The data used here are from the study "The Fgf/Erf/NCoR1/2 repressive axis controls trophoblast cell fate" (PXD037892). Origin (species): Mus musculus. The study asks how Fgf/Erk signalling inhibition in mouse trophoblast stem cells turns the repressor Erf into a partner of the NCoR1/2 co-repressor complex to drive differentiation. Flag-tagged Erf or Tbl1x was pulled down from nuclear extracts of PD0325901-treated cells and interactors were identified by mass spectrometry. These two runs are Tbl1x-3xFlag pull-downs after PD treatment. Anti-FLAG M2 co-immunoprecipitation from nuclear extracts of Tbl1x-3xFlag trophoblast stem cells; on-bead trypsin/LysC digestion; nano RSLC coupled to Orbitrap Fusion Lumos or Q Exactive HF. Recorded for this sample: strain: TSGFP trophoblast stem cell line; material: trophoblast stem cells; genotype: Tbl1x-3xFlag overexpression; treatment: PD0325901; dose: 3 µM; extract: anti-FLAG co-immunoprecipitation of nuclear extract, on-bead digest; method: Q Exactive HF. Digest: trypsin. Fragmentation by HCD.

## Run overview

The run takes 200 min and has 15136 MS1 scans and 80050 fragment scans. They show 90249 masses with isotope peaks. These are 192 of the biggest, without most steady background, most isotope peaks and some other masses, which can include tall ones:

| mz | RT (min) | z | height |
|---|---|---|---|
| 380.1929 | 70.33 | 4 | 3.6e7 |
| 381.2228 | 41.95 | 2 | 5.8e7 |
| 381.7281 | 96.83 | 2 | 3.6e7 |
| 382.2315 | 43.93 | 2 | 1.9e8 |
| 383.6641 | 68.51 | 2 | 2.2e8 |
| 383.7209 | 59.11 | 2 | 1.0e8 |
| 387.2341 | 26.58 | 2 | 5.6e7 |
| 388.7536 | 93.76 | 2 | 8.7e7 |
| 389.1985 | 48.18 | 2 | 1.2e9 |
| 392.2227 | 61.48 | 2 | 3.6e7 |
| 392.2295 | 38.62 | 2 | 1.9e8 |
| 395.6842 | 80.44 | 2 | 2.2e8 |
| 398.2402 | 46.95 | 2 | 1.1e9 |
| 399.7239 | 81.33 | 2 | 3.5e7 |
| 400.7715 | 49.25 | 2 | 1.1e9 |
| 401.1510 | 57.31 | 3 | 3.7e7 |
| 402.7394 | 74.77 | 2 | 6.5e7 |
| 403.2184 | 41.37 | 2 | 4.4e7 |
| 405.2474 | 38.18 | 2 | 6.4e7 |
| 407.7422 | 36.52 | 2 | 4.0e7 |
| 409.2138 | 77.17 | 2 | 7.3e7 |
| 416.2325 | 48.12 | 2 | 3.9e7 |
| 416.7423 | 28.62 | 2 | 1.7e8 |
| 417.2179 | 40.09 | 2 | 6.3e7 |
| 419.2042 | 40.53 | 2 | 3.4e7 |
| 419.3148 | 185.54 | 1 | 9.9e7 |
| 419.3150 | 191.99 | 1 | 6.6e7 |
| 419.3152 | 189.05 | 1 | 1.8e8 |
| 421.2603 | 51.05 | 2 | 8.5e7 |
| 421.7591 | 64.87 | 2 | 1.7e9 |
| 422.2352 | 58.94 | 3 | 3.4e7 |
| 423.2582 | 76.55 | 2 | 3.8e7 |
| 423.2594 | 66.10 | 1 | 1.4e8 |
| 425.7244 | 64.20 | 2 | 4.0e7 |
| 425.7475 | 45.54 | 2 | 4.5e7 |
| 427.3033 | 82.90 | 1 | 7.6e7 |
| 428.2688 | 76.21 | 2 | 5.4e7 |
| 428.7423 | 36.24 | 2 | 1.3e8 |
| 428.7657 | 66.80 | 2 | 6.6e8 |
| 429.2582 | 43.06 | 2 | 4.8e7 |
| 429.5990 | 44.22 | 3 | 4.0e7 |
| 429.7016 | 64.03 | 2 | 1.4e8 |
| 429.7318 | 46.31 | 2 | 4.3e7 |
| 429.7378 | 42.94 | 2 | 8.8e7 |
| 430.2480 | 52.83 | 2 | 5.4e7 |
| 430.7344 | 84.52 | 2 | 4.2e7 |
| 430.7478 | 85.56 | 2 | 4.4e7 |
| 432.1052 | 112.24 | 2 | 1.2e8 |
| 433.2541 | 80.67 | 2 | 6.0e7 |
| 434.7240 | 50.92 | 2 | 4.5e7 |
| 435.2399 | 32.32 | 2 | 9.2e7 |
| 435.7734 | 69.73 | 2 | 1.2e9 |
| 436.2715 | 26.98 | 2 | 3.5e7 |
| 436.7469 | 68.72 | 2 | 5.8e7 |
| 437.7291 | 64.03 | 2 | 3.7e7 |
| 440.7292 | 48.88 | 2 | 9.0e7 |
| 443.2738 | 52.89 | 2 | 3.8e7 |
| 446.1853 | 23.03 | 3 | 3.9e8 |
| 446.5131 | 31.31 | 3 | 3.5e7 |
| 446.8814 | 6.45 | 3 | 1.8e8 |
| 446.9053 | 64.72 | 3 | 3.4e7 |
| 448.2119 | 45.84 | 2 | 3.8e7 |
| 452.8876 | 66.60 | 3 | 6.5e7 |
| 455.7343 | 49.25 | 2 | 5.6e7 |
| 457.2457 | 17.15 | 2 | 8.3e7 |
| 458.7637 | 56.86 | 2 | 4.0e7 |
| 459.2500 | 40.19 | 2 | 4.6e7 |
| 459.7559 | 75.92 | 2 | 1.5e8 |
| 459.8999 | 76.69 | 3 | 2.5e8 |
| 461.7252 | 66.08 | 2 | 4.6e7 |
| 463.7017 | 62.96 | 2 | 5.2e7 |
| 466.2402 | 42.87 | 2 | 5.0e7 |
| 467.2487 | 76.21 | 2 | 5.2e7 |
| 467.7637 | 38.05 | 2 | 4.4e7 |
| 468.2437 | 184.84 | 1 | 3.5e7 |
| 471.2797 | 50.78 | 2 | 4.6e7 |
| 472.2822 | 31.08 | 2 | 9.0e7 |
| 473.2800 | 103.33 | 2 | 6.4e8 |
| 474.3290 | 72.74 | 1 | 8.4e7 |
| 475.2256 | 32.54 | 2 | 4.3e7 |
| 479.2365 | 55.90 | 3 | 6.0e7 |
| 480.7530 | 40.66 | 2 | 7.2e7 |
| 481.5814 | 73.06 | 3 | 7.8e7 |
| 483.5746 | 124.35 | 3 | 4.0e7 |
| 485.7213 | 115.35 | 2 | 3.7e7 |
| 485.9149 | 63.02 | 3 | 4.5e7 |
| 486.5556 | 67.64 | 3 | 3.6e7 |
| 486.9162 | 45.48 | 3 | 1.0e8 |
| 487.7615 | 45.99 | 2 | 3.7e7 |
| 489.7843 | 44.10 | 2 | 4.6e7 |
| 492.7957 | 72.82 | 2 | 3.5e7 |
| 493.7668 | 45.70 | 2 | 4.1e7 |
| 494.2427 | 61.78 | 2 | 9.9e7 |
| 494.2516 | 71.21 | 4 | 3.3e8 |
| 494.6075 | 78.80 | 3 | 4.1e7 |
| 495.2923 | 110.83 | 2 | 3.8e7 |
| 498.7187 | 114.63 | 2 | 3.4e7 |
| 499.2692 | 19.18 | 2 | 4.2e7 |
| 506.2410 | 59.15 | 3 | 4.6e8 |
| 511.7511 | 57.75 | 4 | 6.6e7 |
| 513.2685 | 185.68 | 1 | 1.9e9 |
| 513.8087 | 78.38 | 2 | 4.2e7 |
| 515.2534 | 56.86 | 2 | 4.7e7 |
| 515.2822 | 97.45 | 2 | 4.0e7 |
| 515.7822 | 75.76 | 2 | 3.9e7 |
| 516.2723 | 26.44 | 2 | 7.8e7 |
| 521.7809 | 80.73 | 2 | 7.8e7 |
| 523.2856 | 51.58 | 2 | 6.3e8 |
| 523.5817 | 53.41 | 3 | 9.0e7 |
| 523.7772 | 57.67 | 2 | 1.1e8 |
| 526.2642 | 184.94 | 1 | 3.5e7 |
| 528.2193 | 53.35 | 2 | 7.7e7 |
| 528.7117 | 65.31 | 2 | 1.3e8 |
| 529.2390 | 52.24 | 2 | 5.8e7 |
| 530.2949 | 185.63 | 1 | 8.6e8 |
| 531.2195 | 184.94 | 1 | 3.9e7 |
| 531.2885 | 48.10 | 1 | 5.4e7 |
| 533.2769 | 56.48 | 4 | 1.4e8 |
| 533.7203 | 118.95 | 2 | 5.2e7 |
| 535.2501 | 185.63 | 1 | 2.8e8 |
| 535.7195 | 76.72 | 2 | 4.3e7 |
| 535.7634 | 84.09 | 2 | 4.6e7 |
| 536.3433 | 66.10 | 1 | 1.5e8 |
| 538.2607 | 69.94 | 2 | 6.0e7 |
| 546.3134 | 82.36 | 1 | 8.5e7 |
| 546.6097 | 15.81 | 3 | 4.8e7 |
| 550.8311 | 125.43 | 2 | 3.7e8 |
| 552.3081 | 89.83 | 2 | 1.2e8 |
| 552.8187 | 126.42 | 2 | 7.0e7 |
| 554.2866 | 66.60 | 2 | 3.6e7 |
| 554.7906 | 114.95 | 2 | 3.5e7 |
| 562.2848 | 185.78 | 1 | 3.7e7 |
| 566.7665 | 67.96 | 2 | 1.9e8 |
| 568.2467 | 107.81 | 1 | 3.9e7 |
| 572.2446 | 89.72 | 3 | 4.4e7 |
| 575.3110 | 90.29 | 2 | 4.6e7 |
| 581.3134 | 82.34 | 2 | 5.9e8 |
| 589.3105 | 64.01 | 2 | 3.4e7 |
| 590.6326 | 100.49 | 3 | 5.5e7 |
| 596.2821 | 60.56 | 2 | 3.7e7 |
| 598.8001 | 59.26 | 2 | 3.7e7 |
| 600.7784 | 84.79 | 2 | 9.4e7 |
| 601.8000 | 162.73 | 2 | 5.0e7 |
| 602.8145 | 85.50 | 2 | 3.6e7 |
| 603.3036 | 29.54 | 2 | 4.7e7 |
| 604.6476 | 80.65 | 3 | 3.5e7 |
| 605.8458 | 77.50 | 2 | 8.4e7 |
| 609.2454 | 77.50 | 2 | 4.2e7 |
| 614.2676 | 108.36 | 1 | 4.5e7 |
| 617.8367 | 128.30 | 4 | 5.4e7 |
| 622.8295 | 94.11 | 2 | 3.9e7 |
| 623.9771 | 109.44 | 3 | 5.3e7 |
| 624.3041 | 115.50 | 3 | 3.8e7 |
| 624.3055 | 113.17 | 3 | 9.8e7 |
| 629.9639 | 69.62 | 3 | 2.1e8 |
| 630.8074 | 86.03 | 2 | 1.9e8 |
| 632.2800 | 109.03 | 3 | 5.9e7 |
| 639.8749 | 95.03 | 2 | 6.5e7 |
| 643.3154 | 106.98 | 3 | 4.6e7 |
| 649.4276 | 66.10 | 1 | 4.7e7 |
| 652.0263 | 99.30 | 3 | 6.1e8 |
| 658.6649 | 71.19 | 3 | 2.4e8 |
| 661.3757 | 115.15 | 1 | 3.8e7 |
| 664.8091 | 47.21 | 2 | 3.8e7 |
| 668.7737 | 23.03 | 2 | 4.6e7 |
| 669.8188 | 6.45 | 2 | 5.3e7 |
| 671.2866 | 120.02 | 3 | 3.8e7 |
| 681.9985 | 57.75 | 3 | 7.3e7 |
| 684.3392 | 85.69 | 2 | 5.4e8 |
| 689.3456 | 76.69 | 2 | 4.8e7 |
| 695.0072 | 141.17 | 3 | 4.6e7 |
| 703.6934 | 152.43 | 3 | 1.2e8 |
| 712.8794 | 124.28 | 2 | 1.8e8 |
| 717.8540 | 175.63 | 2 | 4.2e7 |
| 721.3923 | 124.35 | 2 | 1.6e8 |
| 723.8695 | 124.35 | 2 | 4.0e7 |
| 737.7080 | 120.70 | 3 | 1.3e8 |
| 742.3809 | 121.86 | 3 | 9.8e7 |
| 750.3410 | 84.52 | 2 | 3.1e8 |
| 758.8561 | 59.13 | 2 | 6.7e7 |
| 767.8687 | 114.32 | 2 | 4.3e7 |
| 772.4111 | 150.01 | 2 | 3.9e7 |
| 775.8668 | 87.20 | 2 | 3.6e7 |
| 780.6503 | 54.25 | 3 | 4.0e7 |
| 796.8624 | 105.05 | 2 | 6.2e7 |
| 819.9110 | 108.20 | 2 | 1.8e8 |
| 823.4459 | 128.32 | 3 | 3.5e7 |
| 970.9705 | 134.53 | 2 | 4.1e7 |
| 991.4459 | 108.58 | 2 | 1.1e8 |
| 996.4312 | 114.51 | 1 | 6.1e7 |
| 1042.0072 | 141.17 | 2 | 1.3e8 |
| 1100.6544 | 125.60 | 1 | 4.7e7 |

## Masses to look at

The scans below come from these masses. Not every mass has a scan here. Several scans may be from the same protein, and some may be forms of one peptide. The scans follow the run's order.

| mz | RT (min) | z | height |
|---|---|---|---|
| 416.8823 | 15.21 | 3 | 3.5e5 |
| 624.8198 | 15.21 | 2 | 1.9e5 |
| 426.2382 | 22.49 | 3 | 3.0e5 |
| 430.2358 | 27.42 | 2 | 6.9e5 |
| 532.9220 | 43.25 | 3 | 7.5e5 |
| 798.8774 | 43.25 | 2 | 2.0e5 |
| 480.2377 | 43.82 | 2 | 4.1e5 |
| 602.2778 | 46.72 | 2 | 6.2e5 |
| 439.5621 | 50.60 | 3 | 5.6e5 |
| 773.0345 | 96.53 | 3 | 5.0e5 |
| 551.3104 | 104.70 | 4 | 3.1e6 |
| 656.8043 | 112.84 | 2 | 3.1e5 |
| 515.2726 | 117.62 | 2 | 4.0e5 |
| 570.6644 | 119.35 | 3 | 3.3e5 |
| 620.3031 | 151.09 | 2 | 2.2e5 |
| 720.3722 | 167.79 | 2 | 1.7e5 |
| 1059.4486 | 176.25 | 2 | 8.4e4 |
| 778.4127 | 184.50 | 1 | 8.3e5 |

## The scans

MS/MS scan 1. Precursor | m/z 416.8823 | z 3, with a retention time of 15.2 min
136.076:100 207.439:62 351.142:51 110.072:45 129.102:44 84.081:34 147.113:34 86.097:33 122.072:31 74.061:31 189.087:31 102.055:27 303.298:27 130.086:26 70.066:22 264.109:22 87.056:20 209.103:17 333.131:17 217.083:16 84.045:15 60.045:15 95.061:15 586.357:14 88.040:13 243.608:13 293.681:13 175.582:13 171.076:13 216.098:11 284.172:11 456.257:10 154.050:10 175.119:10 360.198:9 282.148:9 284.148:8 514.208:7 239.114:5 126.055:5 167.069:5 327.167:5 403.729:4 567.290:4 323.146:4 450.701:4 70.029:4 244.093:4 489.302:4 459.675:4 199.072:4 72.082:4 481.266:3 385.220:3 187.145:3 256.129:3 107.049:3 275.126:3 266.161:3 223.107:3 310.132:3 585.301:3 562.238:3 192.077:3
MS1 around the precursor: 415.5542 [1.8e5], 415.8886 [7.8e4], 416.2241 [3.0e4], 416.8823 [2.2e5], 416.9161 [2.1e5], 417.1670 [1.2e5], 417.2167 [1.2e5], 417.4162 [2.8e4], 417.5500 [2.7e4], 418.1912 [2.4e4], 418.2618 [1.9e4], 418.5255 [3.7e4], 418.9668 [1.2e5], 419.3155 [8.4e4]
Possible peptides:
- SEAHHTPGTALK (confidence 99%)
Source protein: A-kinase anchor protein 17B (Akap17b, A2A3V1)
Assigned peaks:
| m/z | ion |
|---|---|
| 60.045 | a1 |
| 70.066 | imm P |
| 74.061 | y1^2 |
| 84.045 | imm E-H2O |
| 84.081 | imm K-NH3 |
| 86.097 | imm L/I |
| 102.055 | imm E |
| 110.072 | imm H |
| 129.102 | y1-H2O |
| 130.086 | y1-NH3 |
| 147.113 | y1 |
| 189.087 | a2 |
| 199.072 | b2-H2O |
| 217.083 | b2 |
| 256.129 | TPG internal |
| 293.681 | y6^2 |
| 327.167 | PGTA internal |
| 403.729 | y8-H2O^2 |
| 450.701 | b9-H2O^2 |
| 481.266 | y9^2 |
| 489.302 | y5 |
| 562.238 | b5 |
| 586.357 | y6 |

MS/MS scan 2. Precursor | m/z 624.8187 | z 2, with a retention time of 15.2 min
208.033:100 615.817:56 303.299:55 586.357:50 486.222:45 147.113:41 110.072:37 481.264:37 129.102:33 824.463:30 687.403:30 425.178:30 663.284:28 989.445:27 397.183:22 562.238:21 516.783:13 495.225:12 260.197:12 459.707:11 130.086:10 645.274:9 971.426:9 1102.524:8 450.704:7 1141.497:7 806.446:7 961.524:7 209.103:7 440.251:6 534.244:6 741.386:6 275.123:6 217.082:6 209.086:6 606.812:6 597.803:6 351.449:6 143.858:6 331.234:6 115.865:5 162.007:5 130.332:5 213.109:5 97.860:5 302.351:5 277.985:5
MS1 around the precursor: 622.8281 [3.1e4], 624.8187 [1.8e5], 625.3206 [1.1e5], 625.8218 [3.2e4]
The same neutral mass as scan 1, in a different charge state and at about the same time. The peaks in common include that scan's b2, b5, y1, y6 and y9^2.
Possible peptides:
- SEAHHTPGTALK (confidence 99%)
Source protein: A-kinase anchor protein 17B (Akap17b, A2A3V1)
Assigned peaks:
| m/z | ion |
|---|---|
| 110.072 | imm H |
| 129.102 | y1-H2O |
| 130.086 | y1-NH3 |
| 147.113 | y1 |
| 209.103 | AH internal |
| 217.082 | b2 |
| 260.197 | y2 |
| 275.123 | HH internal |
| 331.234 | y3 |
| 397.183 | a4 |
| 425.178 | b4 |
| 440.251 | PGTAL internal |
| 450.704 | b9-H2O^2 |
| 459.707 | b9^2 |
| 481.264 | y9^2 |
| 486.222 | b10-H2O^2 |
| 495.225 | b10^2 |
| 516.783 | y10^2 |
| 534.244 | a5 |
| 562.238 | b5 |
| 586.357 | y6 |
| 615.817 | p-H2O^2 |
| 645.274 | b6-H2O |
| 663.284 | b6 |
| 687.403 | y7 |
| 806.446 | y8-H2O |
| 824.463 | y8 |
| 961.524 | y9 |
| 971.426 | b10-H2O |
| 989.445 | b10 |
| 1102.524 | b11 |

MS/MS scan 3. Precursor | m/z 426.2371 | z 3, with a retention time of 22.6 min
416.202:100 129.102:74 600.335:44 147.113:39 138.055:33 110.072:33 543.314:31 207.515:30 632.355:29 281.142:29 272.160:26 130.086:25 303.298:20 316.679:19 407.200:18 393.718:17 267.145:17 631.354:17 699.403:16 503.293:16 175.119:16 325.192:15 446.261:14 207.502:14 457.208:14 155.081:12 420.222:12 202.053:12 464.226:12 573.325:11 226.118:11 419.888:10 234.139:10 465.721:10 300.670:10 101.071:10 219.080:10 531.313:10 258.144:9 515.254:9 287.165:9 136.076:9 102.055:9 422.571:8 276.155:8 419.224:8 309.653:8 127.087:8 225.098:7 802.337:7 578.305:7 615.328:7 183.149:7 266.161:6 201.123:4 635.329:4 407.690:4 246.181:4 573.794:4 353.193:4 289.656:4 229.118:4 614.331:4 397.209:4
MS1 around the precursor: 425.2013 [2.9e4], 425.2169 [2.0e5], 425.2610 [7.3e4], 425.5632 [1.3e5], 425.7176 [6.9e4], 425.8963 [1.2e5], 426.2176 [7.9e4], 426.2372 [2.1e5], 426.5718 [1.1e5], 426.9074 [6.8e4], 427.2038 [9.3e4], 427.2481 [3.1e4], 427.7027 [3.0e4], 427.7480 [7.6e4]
Possible peptides:
- KHSPQVGPGLEK (confidence 99%)
Source protein: Kinesin-like protein KIF20A (Kif20a, P97329)
Assigned peaks:
| m/z | ion |
|---|---|
| 101.071 | imm Q |
| 102.055 | imm E |
| 110.072 | imm H |
| 129.102 | y1-H2O |
| 130.086 | y1-NH3 |
| 147.113 | y1 |
| 258.144 | y2-H2O |
| 266.161 | b2 |
| 272.160 | y5^2 |
| 276.155 | y2 |
| 281.142 | b5-NH3^2 |
| 289.656 | b5^2 |
| 300.670 | y6^2 |
| 353.193 | b3 |
| 397.209 | PGLE internal |
| 446.261 | y4 |
| 543.314 | y5 |
| 578.305 | b5 |
| 600.335 | y6 |
| 699.403 | y7 |

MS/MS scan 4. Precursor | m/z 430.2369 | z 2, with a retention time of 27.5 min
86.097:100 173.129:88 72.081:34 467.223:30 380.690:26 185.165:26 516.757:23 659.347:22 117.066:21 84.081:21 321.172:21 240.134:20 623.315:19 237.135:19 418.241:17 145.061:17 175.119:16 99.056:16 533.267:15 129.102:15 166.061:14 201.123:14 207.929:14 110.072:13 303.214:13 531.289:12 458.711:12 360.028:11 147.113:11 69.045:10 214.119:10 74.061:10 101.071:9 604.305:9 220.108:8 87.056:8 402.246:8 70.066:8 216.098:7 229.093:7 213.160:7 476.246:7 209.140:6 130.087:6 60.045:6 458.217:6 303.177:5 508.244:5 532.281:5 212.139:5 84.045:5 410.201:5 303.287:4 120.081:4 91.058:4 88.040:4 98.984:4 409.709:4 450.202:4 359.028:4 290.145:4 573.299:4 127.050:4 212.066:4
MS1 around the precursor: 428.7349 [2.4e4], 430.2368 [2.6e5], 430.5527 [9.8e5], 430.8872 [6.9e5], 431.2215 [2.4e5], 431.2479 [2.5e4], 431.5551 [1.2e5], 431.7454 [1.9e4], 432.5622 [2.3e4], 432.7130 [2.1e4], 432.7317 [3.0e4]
Possible peptides:
- SIQEVQR (confidence 99%)
Source protein: Exosome RNA helicase MTR4 (Mtrex, Q9CZU3)
Assigned peaks:
| m/z | ion |
|---|---|
| 60.045 | a1 |
| 72.081 | imm V |
| 84.045 | imm E-H2O |
| 86.097 | imm L/I |
| 101.071 | imm Q |
| 173.129 | a2 |
| 175.119 | y1 |
| 201.123 | b2 |
| 303.177 | y2 |
| 321.172 | y5-H2O^2 |
| 402.246 | y3 |
| 531.289 | y4 |
| 659.347 | y5 |

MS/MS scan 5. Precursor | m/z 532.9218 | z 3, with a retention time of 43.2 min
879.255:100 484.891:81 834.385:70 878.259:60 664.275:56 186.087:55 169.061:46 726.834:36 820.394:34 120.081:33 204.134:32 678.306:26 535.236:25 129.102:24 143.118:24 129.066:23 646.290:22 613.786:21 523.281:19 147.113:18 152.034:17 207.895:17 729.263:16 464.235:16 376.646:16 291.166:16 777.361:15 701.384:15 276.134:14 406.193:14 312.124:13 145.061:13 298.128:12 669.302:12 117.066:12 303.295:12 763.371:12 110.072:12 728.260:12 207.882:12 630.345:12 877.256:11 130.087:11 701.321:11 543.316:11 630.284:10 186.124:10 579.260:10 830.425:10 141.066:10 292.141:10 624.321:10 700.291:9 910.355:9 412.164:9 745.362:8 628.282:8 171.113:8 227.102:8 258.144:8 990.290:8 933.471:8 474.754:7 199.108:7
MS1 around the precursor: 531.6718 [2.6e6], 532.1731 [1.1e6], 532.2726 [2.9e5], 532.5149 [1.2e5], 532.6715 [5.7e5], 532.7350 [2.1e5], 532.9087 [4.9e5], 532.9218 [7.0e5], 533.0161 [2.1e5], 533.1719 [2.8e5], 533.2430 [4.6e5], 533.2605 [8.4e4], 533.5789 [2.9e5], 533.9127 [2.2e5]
Possible peptides:
- GPHPSSTVGLEEDSGK (confidence 99%)
Source protein: Pleckstrin homology domain-containing family G member 3 (Plekhg3, Q4VAC9)
Assigned peaks:
| m/z | ion |
|---|---|
| 110.072 | imm H |
| 129.102 | y1-H2O |
| 130.087 | y1-NH3 |
| 147.113 | y1 |
| 186.124 | y2-H2O |
| 204.134 | y2 |
| 258.144 | TVG internal |
| 291.166 | y3 |
| 292.141 | b3 |
| 406.193 | y4 |
| 535.236 | y5 |
| 646.290 | b7-H2O |
| 664.275 | y6 |
| 745.362 | b8-H2O |
| 763.371 | b8 |
| 777.361 | y7 |
| 820.394 | b9 |
| 834.385 | y8 |
| 933.471 | b10 |
Apparently also in the isolation window: GQC[+45.9877]C[+45.9877]DSTEK/2 at m/z 531.67, with b2 186.087, y4 464.235, y5 579.260, y6 728.260, y7 877.256

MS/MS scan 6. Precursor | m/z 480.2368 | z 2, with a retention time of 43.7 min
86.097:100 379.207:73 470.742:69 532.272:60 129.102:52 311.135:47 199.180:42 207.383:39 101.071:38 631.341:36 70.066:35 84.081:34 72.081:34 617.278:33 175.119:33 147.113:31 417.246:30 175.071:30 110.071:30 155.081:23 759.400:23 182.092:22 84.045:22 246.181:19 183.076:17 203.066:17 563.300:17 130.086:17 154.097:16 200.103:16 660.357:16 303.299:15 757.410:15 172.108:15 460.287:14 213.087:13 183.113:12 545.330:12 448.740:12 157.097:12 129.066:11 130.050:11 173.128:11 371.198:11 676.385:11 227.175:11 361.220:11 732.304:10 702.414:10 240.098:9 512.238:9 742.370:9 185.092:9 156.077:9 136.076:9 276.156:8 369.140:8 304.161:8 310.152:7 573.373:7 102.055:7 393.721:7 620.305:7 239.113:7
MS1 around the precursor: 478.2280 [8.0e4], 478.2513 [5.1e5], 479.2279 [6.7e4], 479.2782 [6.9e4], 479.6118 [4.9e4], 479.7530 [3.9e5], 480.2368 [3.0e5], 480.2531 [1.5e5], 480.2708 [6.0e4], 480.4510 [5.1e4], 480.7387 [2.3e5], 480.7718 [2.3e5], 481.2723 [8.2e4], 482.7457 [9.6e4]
Possible peptides:
- DSPDAVEVK (confidence 99%)
Source protein: General transcription factor II-I repeat domain-containing protein 1 (Gtf2ird1, Q9JI57)
Assigned peaks:
| m/z | ion |
|---|---|
| 70.066 | imm P |
| 72.081 | imm V |
| 84.045 | imm E-H2O |
| 84.081 | imm K-NH3 |
| 102.055 | imm E |
| 129.102 | y1-H2O |
| 130.086 | y1-NH3 |
| 147.113 | y1 |
| 175.071 | a2 |
| 203.066 | b2 |
| 246.181 | y2 |
| 379.207 | y7^2 |
| 512.238 | PDAVE internal |
| 545.330 | y5 |
| 660.357 | y6 |
| 757.410 | y7 |
Apparently also in the isolation window: QAQVDLER/2 at m/z 479.75, with y1 175.119, b2 200.103, y2 304.161, y3 417.246, y4 532.272, y5 631.341, y6 759.400

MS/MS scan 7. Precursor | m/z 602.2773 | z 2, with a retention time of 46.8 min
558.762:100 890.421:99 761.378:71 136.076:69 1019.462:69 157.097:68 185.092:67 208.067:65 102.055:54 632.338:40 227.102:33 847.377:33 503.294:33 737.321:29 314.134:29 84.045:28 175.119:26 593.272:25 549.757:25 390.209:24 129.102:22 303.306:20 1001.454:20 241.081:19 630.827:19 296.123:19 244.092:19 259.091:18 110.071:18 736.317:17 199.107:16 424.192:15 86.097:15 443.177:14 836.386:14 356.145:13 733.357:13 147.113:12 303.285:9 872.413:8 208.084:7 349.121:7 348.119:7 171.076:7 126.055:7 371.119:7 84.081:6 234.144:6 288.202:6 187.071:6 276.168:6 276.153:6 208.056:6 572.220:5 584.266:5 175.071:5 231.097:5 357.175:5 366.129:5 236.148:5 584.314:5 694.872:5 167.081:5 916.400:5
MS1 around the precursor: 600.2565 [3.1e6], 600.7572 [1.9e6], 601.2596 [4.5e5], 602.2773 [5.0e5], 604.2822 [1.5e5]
Possible peptides:
- SPEEEELNTR (confidence 99%)
Source protein: A-kinase anchor protein 17B (Akap17b, A2A3V1)
Assigned peaks:
| m/z | ion |
|---|---|
| 84.045 | imm E-H2O |
| 86.097 | imm L/I |
| 102.055 | imm E |
| 157.097 | a2 |
| 167.081 | b2-H2O |
| 175.119 | y1 |
| 185.092 | b2 |
| 199.107 | PE-CO internal |
| 227.102 | PE internal |
| 231.097 | EE-CO internal |
| 241.081 | EE-H2O internal |
| 259.091 | EE internal |
| 276.168 | y2 |
| 296.123 | b3-H2O |
| 314.134 | b3 |
| 356.145 | PEE internal |
| 357.175 | ELN internal |
| 390.209 | y3 |
| 443.177 | b4 |
| 503.294 | y4 |
| 549.757 | y9-H2O^2 |
| 558.762 | y9^2 |
| 572.220 | b5 |
| 593.272 | p-H2O^2 |
| 632.338 | y5 |
| 761.378 | y6 |
| 872.413 | y7-H2O |
| 890.421 | y7 |
| 1001.454 | y8-H2O |
| 1019.462 | y8 |

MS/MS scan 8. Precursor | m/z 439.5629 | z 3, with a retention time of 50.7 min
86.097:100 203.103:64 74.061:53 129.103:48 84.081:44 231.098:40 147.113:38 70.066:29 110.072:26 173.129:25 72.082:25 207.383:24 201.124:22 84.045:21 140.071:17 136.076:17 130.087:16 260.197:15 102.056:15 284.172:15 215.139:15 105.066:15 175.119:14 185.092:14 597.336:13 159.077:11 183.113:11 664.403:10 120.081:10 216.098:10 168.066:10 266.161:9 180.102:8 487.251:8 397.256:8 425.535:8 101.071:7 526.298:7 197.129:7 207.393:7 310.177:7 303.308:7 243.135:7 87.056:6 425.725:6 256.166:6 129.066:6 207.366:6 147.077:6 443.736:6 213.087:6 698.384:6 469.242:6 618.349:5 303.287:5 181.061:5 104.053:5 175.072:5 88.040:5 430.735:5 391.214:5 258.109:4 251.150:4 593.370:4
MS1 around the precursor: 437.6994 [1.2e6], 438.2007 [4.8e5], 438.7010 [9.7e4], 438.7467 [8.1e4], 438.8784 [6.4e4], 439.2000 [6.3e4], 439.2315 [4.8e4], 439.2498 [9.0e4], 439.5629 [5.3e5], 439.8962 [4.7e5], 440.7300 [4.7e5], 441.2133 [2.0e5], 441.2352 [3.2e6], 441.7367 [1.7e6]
Possible peptides:
- TELSSTTAELHK (confidence 99%)
Source protein: Kinesin-like protein KIF20A (Kif20a, P97329)
Assigned peaks:
| m/z | ion |
|---|---|
| 74.061 | y1^2 |
| 84.045 | imm E-H2O |
| 84.081 | imm K-NH3 |
| 86.097 | imm L/I |
| 102.056 | imm E |
| 110.072 | imm H |
| 129.103 | y1-H2O |
| 130.087 | y1-NH3 |
| 147.077 | SS-CO internal |
| 147.113 | y1 |
| 173.129 | LS-CO internal |
| 175.072 | SS internal |
| 183.113 | LS-H2O internal |
| 201.124 | LS internal |
| 203.103 | a2 |
| 213.087 | b2-H2O |
| 215.139 | EL-CO internal |
| 231.098 | b2 |
| 243.135 | EL internal |
| 251.150 | LH internal |
| 266.161 | y2-H2O |
| 284.172 | y2 |
| 391.214 | y7-H2O^2 |
| 397.256 | y3 |
| 443.736 | y8^2 |
| 487.251 | y9^2 |
| 526.298 | y4 |
| 597.336 | y5 |
| 698.384 | y6 |

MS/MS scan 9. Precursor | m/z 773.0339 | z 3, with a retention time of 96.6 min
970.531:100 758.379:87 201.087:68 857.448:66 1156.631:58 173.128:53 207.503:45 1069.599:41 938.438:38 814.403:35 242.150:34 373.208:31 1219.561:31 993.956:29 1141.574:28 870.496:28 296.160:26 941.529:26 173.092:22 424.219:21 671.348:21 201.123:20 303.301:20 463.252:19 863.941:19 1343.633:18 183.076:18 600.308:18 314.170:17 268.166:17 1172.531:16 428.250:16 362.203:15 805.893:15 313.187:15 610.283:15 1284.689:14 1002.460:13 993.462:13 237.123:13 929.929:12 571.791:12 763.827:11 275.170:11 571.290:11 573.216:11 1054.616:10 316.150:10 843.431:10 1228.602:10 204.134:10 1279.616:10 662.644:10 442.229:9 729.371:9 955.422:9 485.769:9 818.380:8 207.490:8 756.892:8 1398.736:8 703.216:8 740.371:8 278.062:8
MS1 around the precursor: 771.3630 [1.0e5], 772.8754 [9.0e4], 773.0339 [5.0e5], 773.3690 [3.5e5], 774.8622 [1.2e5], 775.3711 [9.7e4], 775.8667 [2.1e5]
Possible peptides:
- EAIQC[+45.9877]VDNNQSVLVSAHTSAGK (confidence 99%)
Source protein: Exosome RNA helicase MTR4 (Mtrex, Q9CZU3)
Assigned peaks:
| m/z | ion |
|---|---|
| 173.092 | a2 |
| 183.076 | b2-H2O |
| 201.087 | b2 |
| 204.134 | y2 |
| 242.150 | IQ internal |
| 275.170 | y3 |
| 278.062 | QC[+45.9877] internal |
| 296.160 | b3-H2O |
| 313.187 | AIQ internal |
| 314.170 | b3 |
| 362.203 | y4 |
| 424.219 | b4-H2O |
| 428.250 | QSVL internal |
| 442.229 | b4 |
| 463.252 | y5 |
| 485.769 | y10^2 |
| 573.216 | b5-H2O |
| 600.308 | y6 |
| 671.348 | y7 |
| 740.371 | y8-H2O |
| 756.892 | y15^2 |
| 758.379 | y8 |
| 805.893 | y16-NH3^2 |
| 814.403 | y16^2 |
| 857.448 | y9 |
| 863.941 | y17^2 |
| 929.929 | y18-NH3^2 |
| 938.438 | y18^2 |
| 970.531 | y10 |
| 993.462 | y19-H2O^2 |
| 993.956 | y19-NH3^2 |
| 1002.460 | y19^2 |
| 1069.599 | y11 |
| 1156.631 | y12 |
| 1284.689 | y13 |
| 1398.736 | y14 |

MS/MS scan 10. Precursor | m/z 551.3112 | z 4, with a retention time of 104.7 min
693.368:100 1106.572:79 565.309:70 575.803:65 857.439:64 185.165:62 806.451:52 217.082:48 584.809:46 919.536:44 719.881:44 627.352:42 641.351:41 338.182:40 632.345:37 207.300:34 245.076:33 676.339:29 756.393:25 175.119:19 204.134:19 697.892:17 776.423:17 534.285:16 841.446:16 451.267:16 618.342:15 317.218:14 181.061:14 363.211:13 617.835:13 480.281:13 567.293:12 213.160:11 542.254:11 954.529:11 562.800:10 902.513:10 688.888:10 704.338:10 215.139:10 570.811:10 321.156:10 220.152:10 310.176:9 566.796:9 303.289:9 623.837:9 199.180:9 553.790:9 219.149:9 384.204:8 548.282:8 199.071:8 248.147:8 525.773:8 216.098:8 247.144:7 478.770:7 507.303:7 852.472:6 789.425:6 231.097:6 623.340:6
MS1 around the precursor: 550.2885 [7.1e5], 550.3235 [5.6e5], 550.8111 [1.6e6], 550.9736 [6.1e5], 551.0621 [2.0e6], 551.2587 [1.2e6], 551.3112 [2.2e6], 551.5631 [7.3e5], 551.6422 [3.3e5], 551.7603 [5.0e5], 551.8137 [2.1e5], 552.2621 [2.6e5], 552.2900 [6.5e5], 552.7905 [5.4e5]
Possible peptides: unknown

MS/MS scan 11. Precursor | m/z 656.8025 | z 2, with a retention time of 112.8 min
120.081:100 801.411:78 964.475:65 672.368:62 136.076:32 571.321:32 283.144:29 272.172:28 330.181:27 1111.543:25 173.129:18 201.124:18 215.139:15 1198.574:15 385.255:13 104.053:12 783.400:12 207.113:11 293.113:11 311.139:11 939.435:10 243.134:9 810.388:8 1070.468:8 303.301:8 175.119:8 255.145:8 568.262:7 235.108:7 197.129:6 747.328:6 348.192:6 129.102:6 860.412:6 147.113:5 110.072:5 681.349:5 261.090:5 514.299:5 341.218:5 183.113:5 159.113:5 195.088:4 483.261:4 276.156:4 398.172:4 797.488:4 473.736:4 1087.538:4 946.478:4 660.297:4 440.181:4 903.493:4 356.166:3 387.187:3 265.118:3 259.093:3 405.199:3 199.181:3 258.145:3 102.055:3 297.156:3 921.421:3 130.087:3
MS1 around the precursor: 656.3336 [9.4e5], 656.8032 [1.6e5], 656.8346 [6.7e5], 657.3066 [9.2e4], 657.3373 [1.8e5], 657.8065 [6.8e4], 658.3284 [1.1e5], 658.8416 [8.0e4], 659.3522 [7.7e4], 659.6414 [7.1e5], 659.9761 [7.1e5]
Possible peptides:
- ELMEELYEEK (confidence 99%)
Source protein: Kinesin-like protein KIF20A (Kif20a, P97329)
Assigned peaks:
| m/z | ion |
|---|---|
| 102.055 | a1 |
| 104.053 | imm M |
| 129.102 | y1-H2O |
| 130.087 | y1-NH3 |
| 136.076 | imm Y |
| 147.113 | y1 |
| 215.139 | a2 |
| 243.134 | b2 |
| 258.145 | y2-H2O |
| 276.156 | y2 |
| 356.166 | b3-H2O |
| 387.187 | y3-H2O |
| 405.199 | y3 |
| 568.262 | y4 |
| 681.349 | y5 |
| 810.388 | y6 |
| 921.421 | y7-H2O |
| 939.435 | y7 |
| 1070.468 | y8 |

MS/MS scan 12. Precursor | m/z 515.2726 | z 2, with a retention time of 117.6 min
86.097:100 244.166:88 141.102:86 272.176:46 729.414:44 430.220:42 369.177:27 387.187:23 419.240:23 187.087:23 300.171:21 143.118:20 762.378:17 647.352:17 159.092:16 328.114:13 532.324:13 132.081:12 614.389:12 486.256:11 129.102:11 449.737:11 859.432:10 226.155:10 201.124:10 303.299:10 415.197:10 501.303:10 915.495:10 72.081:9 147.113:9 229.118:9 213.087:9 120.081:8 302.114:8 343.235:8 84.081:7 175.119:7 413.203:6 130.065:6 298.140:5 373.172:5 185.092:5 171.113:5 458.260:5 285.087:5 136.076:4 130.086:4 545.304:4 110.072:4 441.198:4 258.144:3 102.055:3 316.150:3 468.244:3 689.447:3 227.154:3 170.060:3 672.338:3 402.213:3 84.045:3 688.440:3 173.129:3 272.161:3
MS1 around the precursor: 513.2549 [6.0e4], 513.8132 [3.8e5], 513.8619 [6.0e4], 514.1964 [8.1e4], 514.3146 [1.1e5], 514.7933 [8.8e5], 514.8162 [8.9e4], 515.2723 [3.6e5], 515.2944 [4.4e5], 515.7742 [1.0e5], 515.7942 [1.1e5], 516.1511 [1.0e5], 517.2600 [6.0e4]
Possible peptides:
- GLPDDIPFR (confidence 99%)
Source protein: General transcription factor II-I repeat domain-containing protein 1 (Gtf2ird1, Q9JI57)
Assigned peaks:
| m/z | ion |
|---|---|
| 86.097 | imm L/I |
| 120.081 | imm F |
| 143.118 | a2 |
| 171.113 | b2 |
| 175.119 | y1 |
| 328.114 | PDD internal |
| 402.213 | y3-NH3 |
| 419.240 | y3 |
| 430.220 | y7^2 |
| 441.198 | LPDD internal |
| 532.324 | y4 |
| 647.352 | y5 |
| 762.378 | y6 |
| 859.432 | y7 |

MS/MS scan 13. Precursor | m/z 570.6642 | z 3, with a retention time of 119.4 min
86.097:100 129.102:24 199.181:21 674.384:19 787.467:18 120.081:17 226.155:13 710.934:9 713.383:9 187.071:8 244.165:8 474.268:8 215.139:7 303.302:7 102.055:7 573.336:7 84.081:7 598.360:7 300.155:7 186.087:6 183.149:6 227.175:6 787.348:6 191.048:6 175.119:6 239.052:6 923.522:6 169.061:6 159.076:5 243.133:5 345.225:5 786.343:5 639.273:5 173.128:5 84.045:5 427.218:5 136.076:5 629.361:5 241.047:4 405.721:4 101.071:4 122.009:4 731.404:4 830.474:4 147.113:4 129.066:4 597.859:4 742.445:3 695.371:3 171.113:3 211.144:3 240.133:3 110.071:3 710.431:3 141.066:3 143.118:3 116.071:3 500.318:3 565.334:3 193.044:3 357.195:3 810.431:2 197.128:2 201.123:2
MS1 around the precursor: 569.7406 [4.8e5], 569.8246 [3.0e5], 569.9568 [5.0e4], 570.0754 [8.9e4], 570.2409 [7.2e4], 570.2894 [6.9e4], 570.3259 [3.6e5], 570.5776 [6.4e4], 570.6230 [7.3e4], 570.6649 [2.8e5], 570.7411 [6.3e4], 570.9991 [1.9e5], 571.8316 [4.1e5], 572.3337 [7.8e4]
Possible peptides:
- ASKPTLDPIITVEGLR (confidence 99%)
Source protein: Cysteine-rich protein 2-binding protein (Kat14, Q8CID0)
Assigned peaks:
| m/z | ion |
|---|---|
| 84.045 | imm E-H2O |
| 84.081 | imm K-NH3 |
| 86.097 | imm L/I |
| 102.055 | imm E |
| 141.066 | b2-H2O |
| 143.118 | GL-CO internal |
| 159.076 | b2 |
| 169.061 | EG-H2O internal |
| 171.113 | GL internal |
| 173.128 | TV-CO internal |
| 175.119 | y1 |
| 183.149 | PI-CO internal |
| 187.071 | EG internal |
| 197.128 | TL-H2O internal |
| 199.181 | II-CO internal |
| 201.123 | TV internal |
| 211.144 | PI internal |
| 215.139 | TL internal |
| 226.155 | KP internal |
| 227.175 | II internal |
| 300.155 | EGL internal |
| 345.225 | y3 |
| 357.195 | b7^2 |
| 405.721 | b8^2 |
| 427.218 | PTLD internal |
| 474.268 | y4 |
| 573.336 | y5 |
| 598.360 | b6 |
| 674.384 | y6 |
| 695.371 | b7-H2O |
| 713.383 | b7 |
| 787.467 | y7 |
| 810.431 | b8 |
| 923.522 | b9 |

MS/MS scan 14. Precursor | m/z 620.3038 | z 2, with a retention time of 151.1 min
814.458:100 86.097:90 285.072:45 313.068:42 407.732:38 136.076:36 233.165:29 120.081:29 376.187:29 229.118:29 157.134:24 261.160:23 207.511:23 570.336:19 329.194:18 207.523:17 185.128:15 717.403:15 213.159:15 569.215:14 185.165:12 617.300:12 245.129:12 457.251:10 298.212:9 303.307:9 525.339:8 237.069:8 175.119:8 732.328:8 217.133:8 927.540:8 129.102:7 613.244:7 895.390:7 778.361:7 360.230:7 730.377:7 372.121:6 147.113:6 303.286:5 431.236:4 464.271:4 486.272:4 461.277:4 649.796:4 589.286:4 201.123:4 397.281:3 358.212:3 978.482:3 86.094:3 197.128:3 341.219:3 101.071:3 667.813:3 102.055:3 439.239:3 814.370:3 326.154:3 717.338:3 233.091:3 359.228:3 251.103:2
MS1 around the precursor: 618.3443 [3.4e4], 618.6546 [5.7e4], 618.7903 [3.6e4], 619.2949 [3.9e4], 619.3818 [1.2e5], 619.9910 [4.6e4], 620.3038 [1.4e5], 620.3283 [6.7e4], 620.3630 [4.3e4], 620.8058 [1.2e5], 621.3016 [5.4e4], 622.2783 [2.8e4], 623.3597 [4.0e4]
Possible peptides:
- YC[+45.9877]LPFLQPGR (confidence 99%)
Source protein: Exosome RNA helicase MTR4 (Mtrex, Q9CZU3)
Assigned peaks:
| m/z | ion |
|---|---|
| 86.097 | imm L/I |
| 101.071 | imm Q |
| 120.081 | imm F |
| 136.076 | imm Y |
| 175.119 | y1 |
| 217.133 | PF-CO internal |
| 233.165 | FL-CO internal |
| 245.129 | PF internal |
| 261.160 | FL internal |
| 285.072 | a2 |
| 313.068 | b2 |
| 329.194 | y3 |
| 358.212 | LPF internal |
| 407.732 | y7^2 |
| 439.239 | y4-H2O |
| 457.251 | y4 |
| 464.271 | y8^2 |
| 486.272 | PFLQ internal |
| 570.336 | y5 |
| 717.403 | y6 |
| 814.458 | y7 |
| 927.540 | y8 |

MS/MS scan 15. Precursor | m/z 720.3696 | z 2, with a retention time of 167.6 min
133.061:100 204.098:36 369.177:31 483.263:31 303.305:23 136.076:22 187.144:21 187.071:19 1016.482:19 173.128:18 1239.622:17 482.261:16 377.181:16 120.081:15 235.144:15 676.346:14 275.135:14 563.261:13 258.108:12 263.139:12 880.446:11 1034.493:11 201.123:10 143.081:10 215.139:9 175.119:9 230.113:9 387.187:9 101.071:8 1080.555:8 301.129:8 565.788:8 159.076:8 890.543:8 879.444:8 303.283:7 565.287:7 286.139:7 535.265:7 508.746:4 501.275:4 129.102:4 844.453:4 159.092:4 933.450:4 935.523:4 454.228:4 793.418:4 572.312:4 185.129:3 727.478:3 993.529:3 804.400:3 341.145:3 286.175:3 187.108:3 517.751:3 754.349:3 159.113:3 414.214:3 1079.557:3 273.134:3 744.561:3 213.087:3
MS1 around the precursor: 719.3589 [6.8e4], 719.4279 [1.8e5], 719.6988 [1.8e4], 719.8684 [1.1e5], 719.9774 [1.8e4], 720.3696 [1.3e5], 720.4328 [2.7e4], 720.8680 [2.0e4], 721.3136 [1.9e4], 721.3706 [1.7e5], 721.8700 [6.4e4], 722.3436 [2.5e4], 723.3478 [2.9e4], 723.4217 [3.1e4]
Possible peptides:
- TVC[+45.9877]AEYAIALALR (confidence 90%)
Source protein: Exosome RNA helicase MTR4 (Mtrex, Q9CZU3)
Assigned peaks:
| m/z | ion |
|---|---|
| 136.076 | imm Y |
| 173.128 | a2 |
| 175.119 | y1 |
| 201.123 | b2 |
| 727.478 | y7 |
| 890.543 | y8 |
| 1239.622 | y11 |

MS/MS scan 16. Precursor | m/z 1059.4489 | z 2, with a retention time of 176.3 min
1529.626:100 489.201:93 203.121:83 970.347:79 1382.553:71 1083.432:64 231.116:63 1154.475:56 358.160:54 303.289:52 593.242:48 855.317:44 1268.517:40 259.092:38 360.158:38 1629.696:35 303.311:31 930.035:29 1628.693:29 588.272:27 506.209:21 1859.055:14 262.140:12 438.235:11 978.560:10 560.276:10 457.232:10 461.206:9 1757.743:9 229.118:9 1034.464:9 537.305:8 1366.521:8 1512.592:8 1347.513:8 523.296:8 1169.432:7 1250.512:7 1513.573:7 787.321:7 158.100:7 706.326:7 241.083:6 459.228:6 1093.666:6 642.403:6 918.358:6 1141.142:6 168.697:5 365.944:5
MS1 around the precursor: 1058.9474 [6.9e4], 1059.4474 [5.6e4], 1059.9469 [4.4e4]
Possible peptides:
- MVEEVFNNAIDC[+45.9877]LSDEDK selected as M+1 (confidence 99%)
Source protein: Exosome RNA helicase MTR4 (Mtrex, Q9CZU3)
Assigned peaks:
| m/z | ion |
|---|---|
| 203.121 | a2 |
| 229.118 | VE internal |
| 231.116 | b2 |
| 241.083 | EE-H2O internal |
| 259.092 | EE internal |
| 262.140 | y2 |
| 358.160 | VEE internal |
| 360.158 | b3 |
| 457.232 | VEEV internal |
| 461.206 | a4 |
| 489.201 | b4 |
| 506.209 | y4 |
| 560.276 | a5 |
| 588.272 | b5 |
| 593.242 | y5 |
| 706.326 | y6 |
| 855.317 | y7 |
| 970.347 | y8 |
| 1034.464 | b9 |
| 1083.432 | y9 |
| 1154.475 | y10 |
| 1250.512 | y11-H2O |
| 1268.517 | y11 |
| 1382.553 | y12 |
| 1512.592 | y13-NH3 |
| 1529.626 | y13 |
| 1628.693 | y14 |
| 1629.696 | y14 iso1 |
| 1757.743 | y15 |

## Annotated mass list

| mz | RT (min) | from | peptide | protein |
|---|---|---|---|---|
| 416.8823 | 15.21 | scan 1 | SEAHHTPGTALK | Akap17b |
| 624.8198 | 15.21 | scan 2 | SEAHHTPGTALK | Akap17b |
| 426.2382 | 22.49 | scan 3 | KHSPQVGPGLEK | Kif20a |
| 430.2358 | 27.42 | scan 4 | SIQEVQR | Mtrex |
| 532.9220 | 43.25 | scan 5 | GPHPSSTVGLEEDSGK | Plekhg3 |
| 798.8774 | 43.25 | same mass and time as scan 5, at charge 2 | GPHPSSTVGLEEDSGK | Plekhg3 |
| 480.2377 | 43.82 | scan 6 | DSPDAVEVK | Gtf2ird1 |
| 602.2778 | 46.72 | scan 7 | SPEEEELNTR | Akap17b |
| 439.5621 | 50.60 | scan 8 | TELSSTTAELHK | Kif20a |
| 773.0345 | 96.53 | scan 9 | EAIQC[+45.9877]VDNNQSVLVSAHTSAGK | Mtrex |
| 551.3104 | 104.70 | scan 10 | unassigned | - |
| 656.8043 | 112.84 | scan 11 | ELMEELYEEK | Kif20a |
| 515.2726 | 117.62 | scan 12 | GLPDDIPFR | Gtf2ird1 |
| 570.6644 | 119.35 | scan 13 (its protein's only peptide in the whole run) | ASKPTLDPIITVEGLR | Kat14 (rests on one peptide) |
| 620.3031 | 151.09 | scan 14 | YC[+45.9877]LPFLQPGR | Mtrex |
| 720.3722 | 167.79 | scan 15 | TVC[+45.9877]AEYAIALALR | Mtrex |
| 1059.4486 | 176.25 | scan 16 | MVEEVFNNAIDC[+45.9877]LSDEDK selected as M+1 | Mtrex |
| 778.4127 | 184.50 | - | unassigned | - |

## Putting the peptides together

- Scans 1, 2 and 7: 2 peptides of A-kinase anchor protein 17B (Akap17b, A2A3V1). These scans cover residues 411-432 of its 959 residues.
- Scans 3, 8 and 11: 3 peptides of Kinesin-like protein KIF20A (Kif20a, P97329). These scans cover residues 525-536, 615-624 and 699-710 of its 887 residues.
- Scans 4, 9, 14, 15 and 16: 5 peptides of Exosome RNA helicase MTR4 (Mtrex, Q9CZU3). These scans cover residues 144-178, 417-434, 647-656 and 760-766 of its 1040 residues.
- Scans 6 and 12: 2 peptides of General transcription factor II-I repeat domain-containing protein 1 (Gtf2ird1, Q9JI57). These scans cover residues 845-862 of its 1104 residues.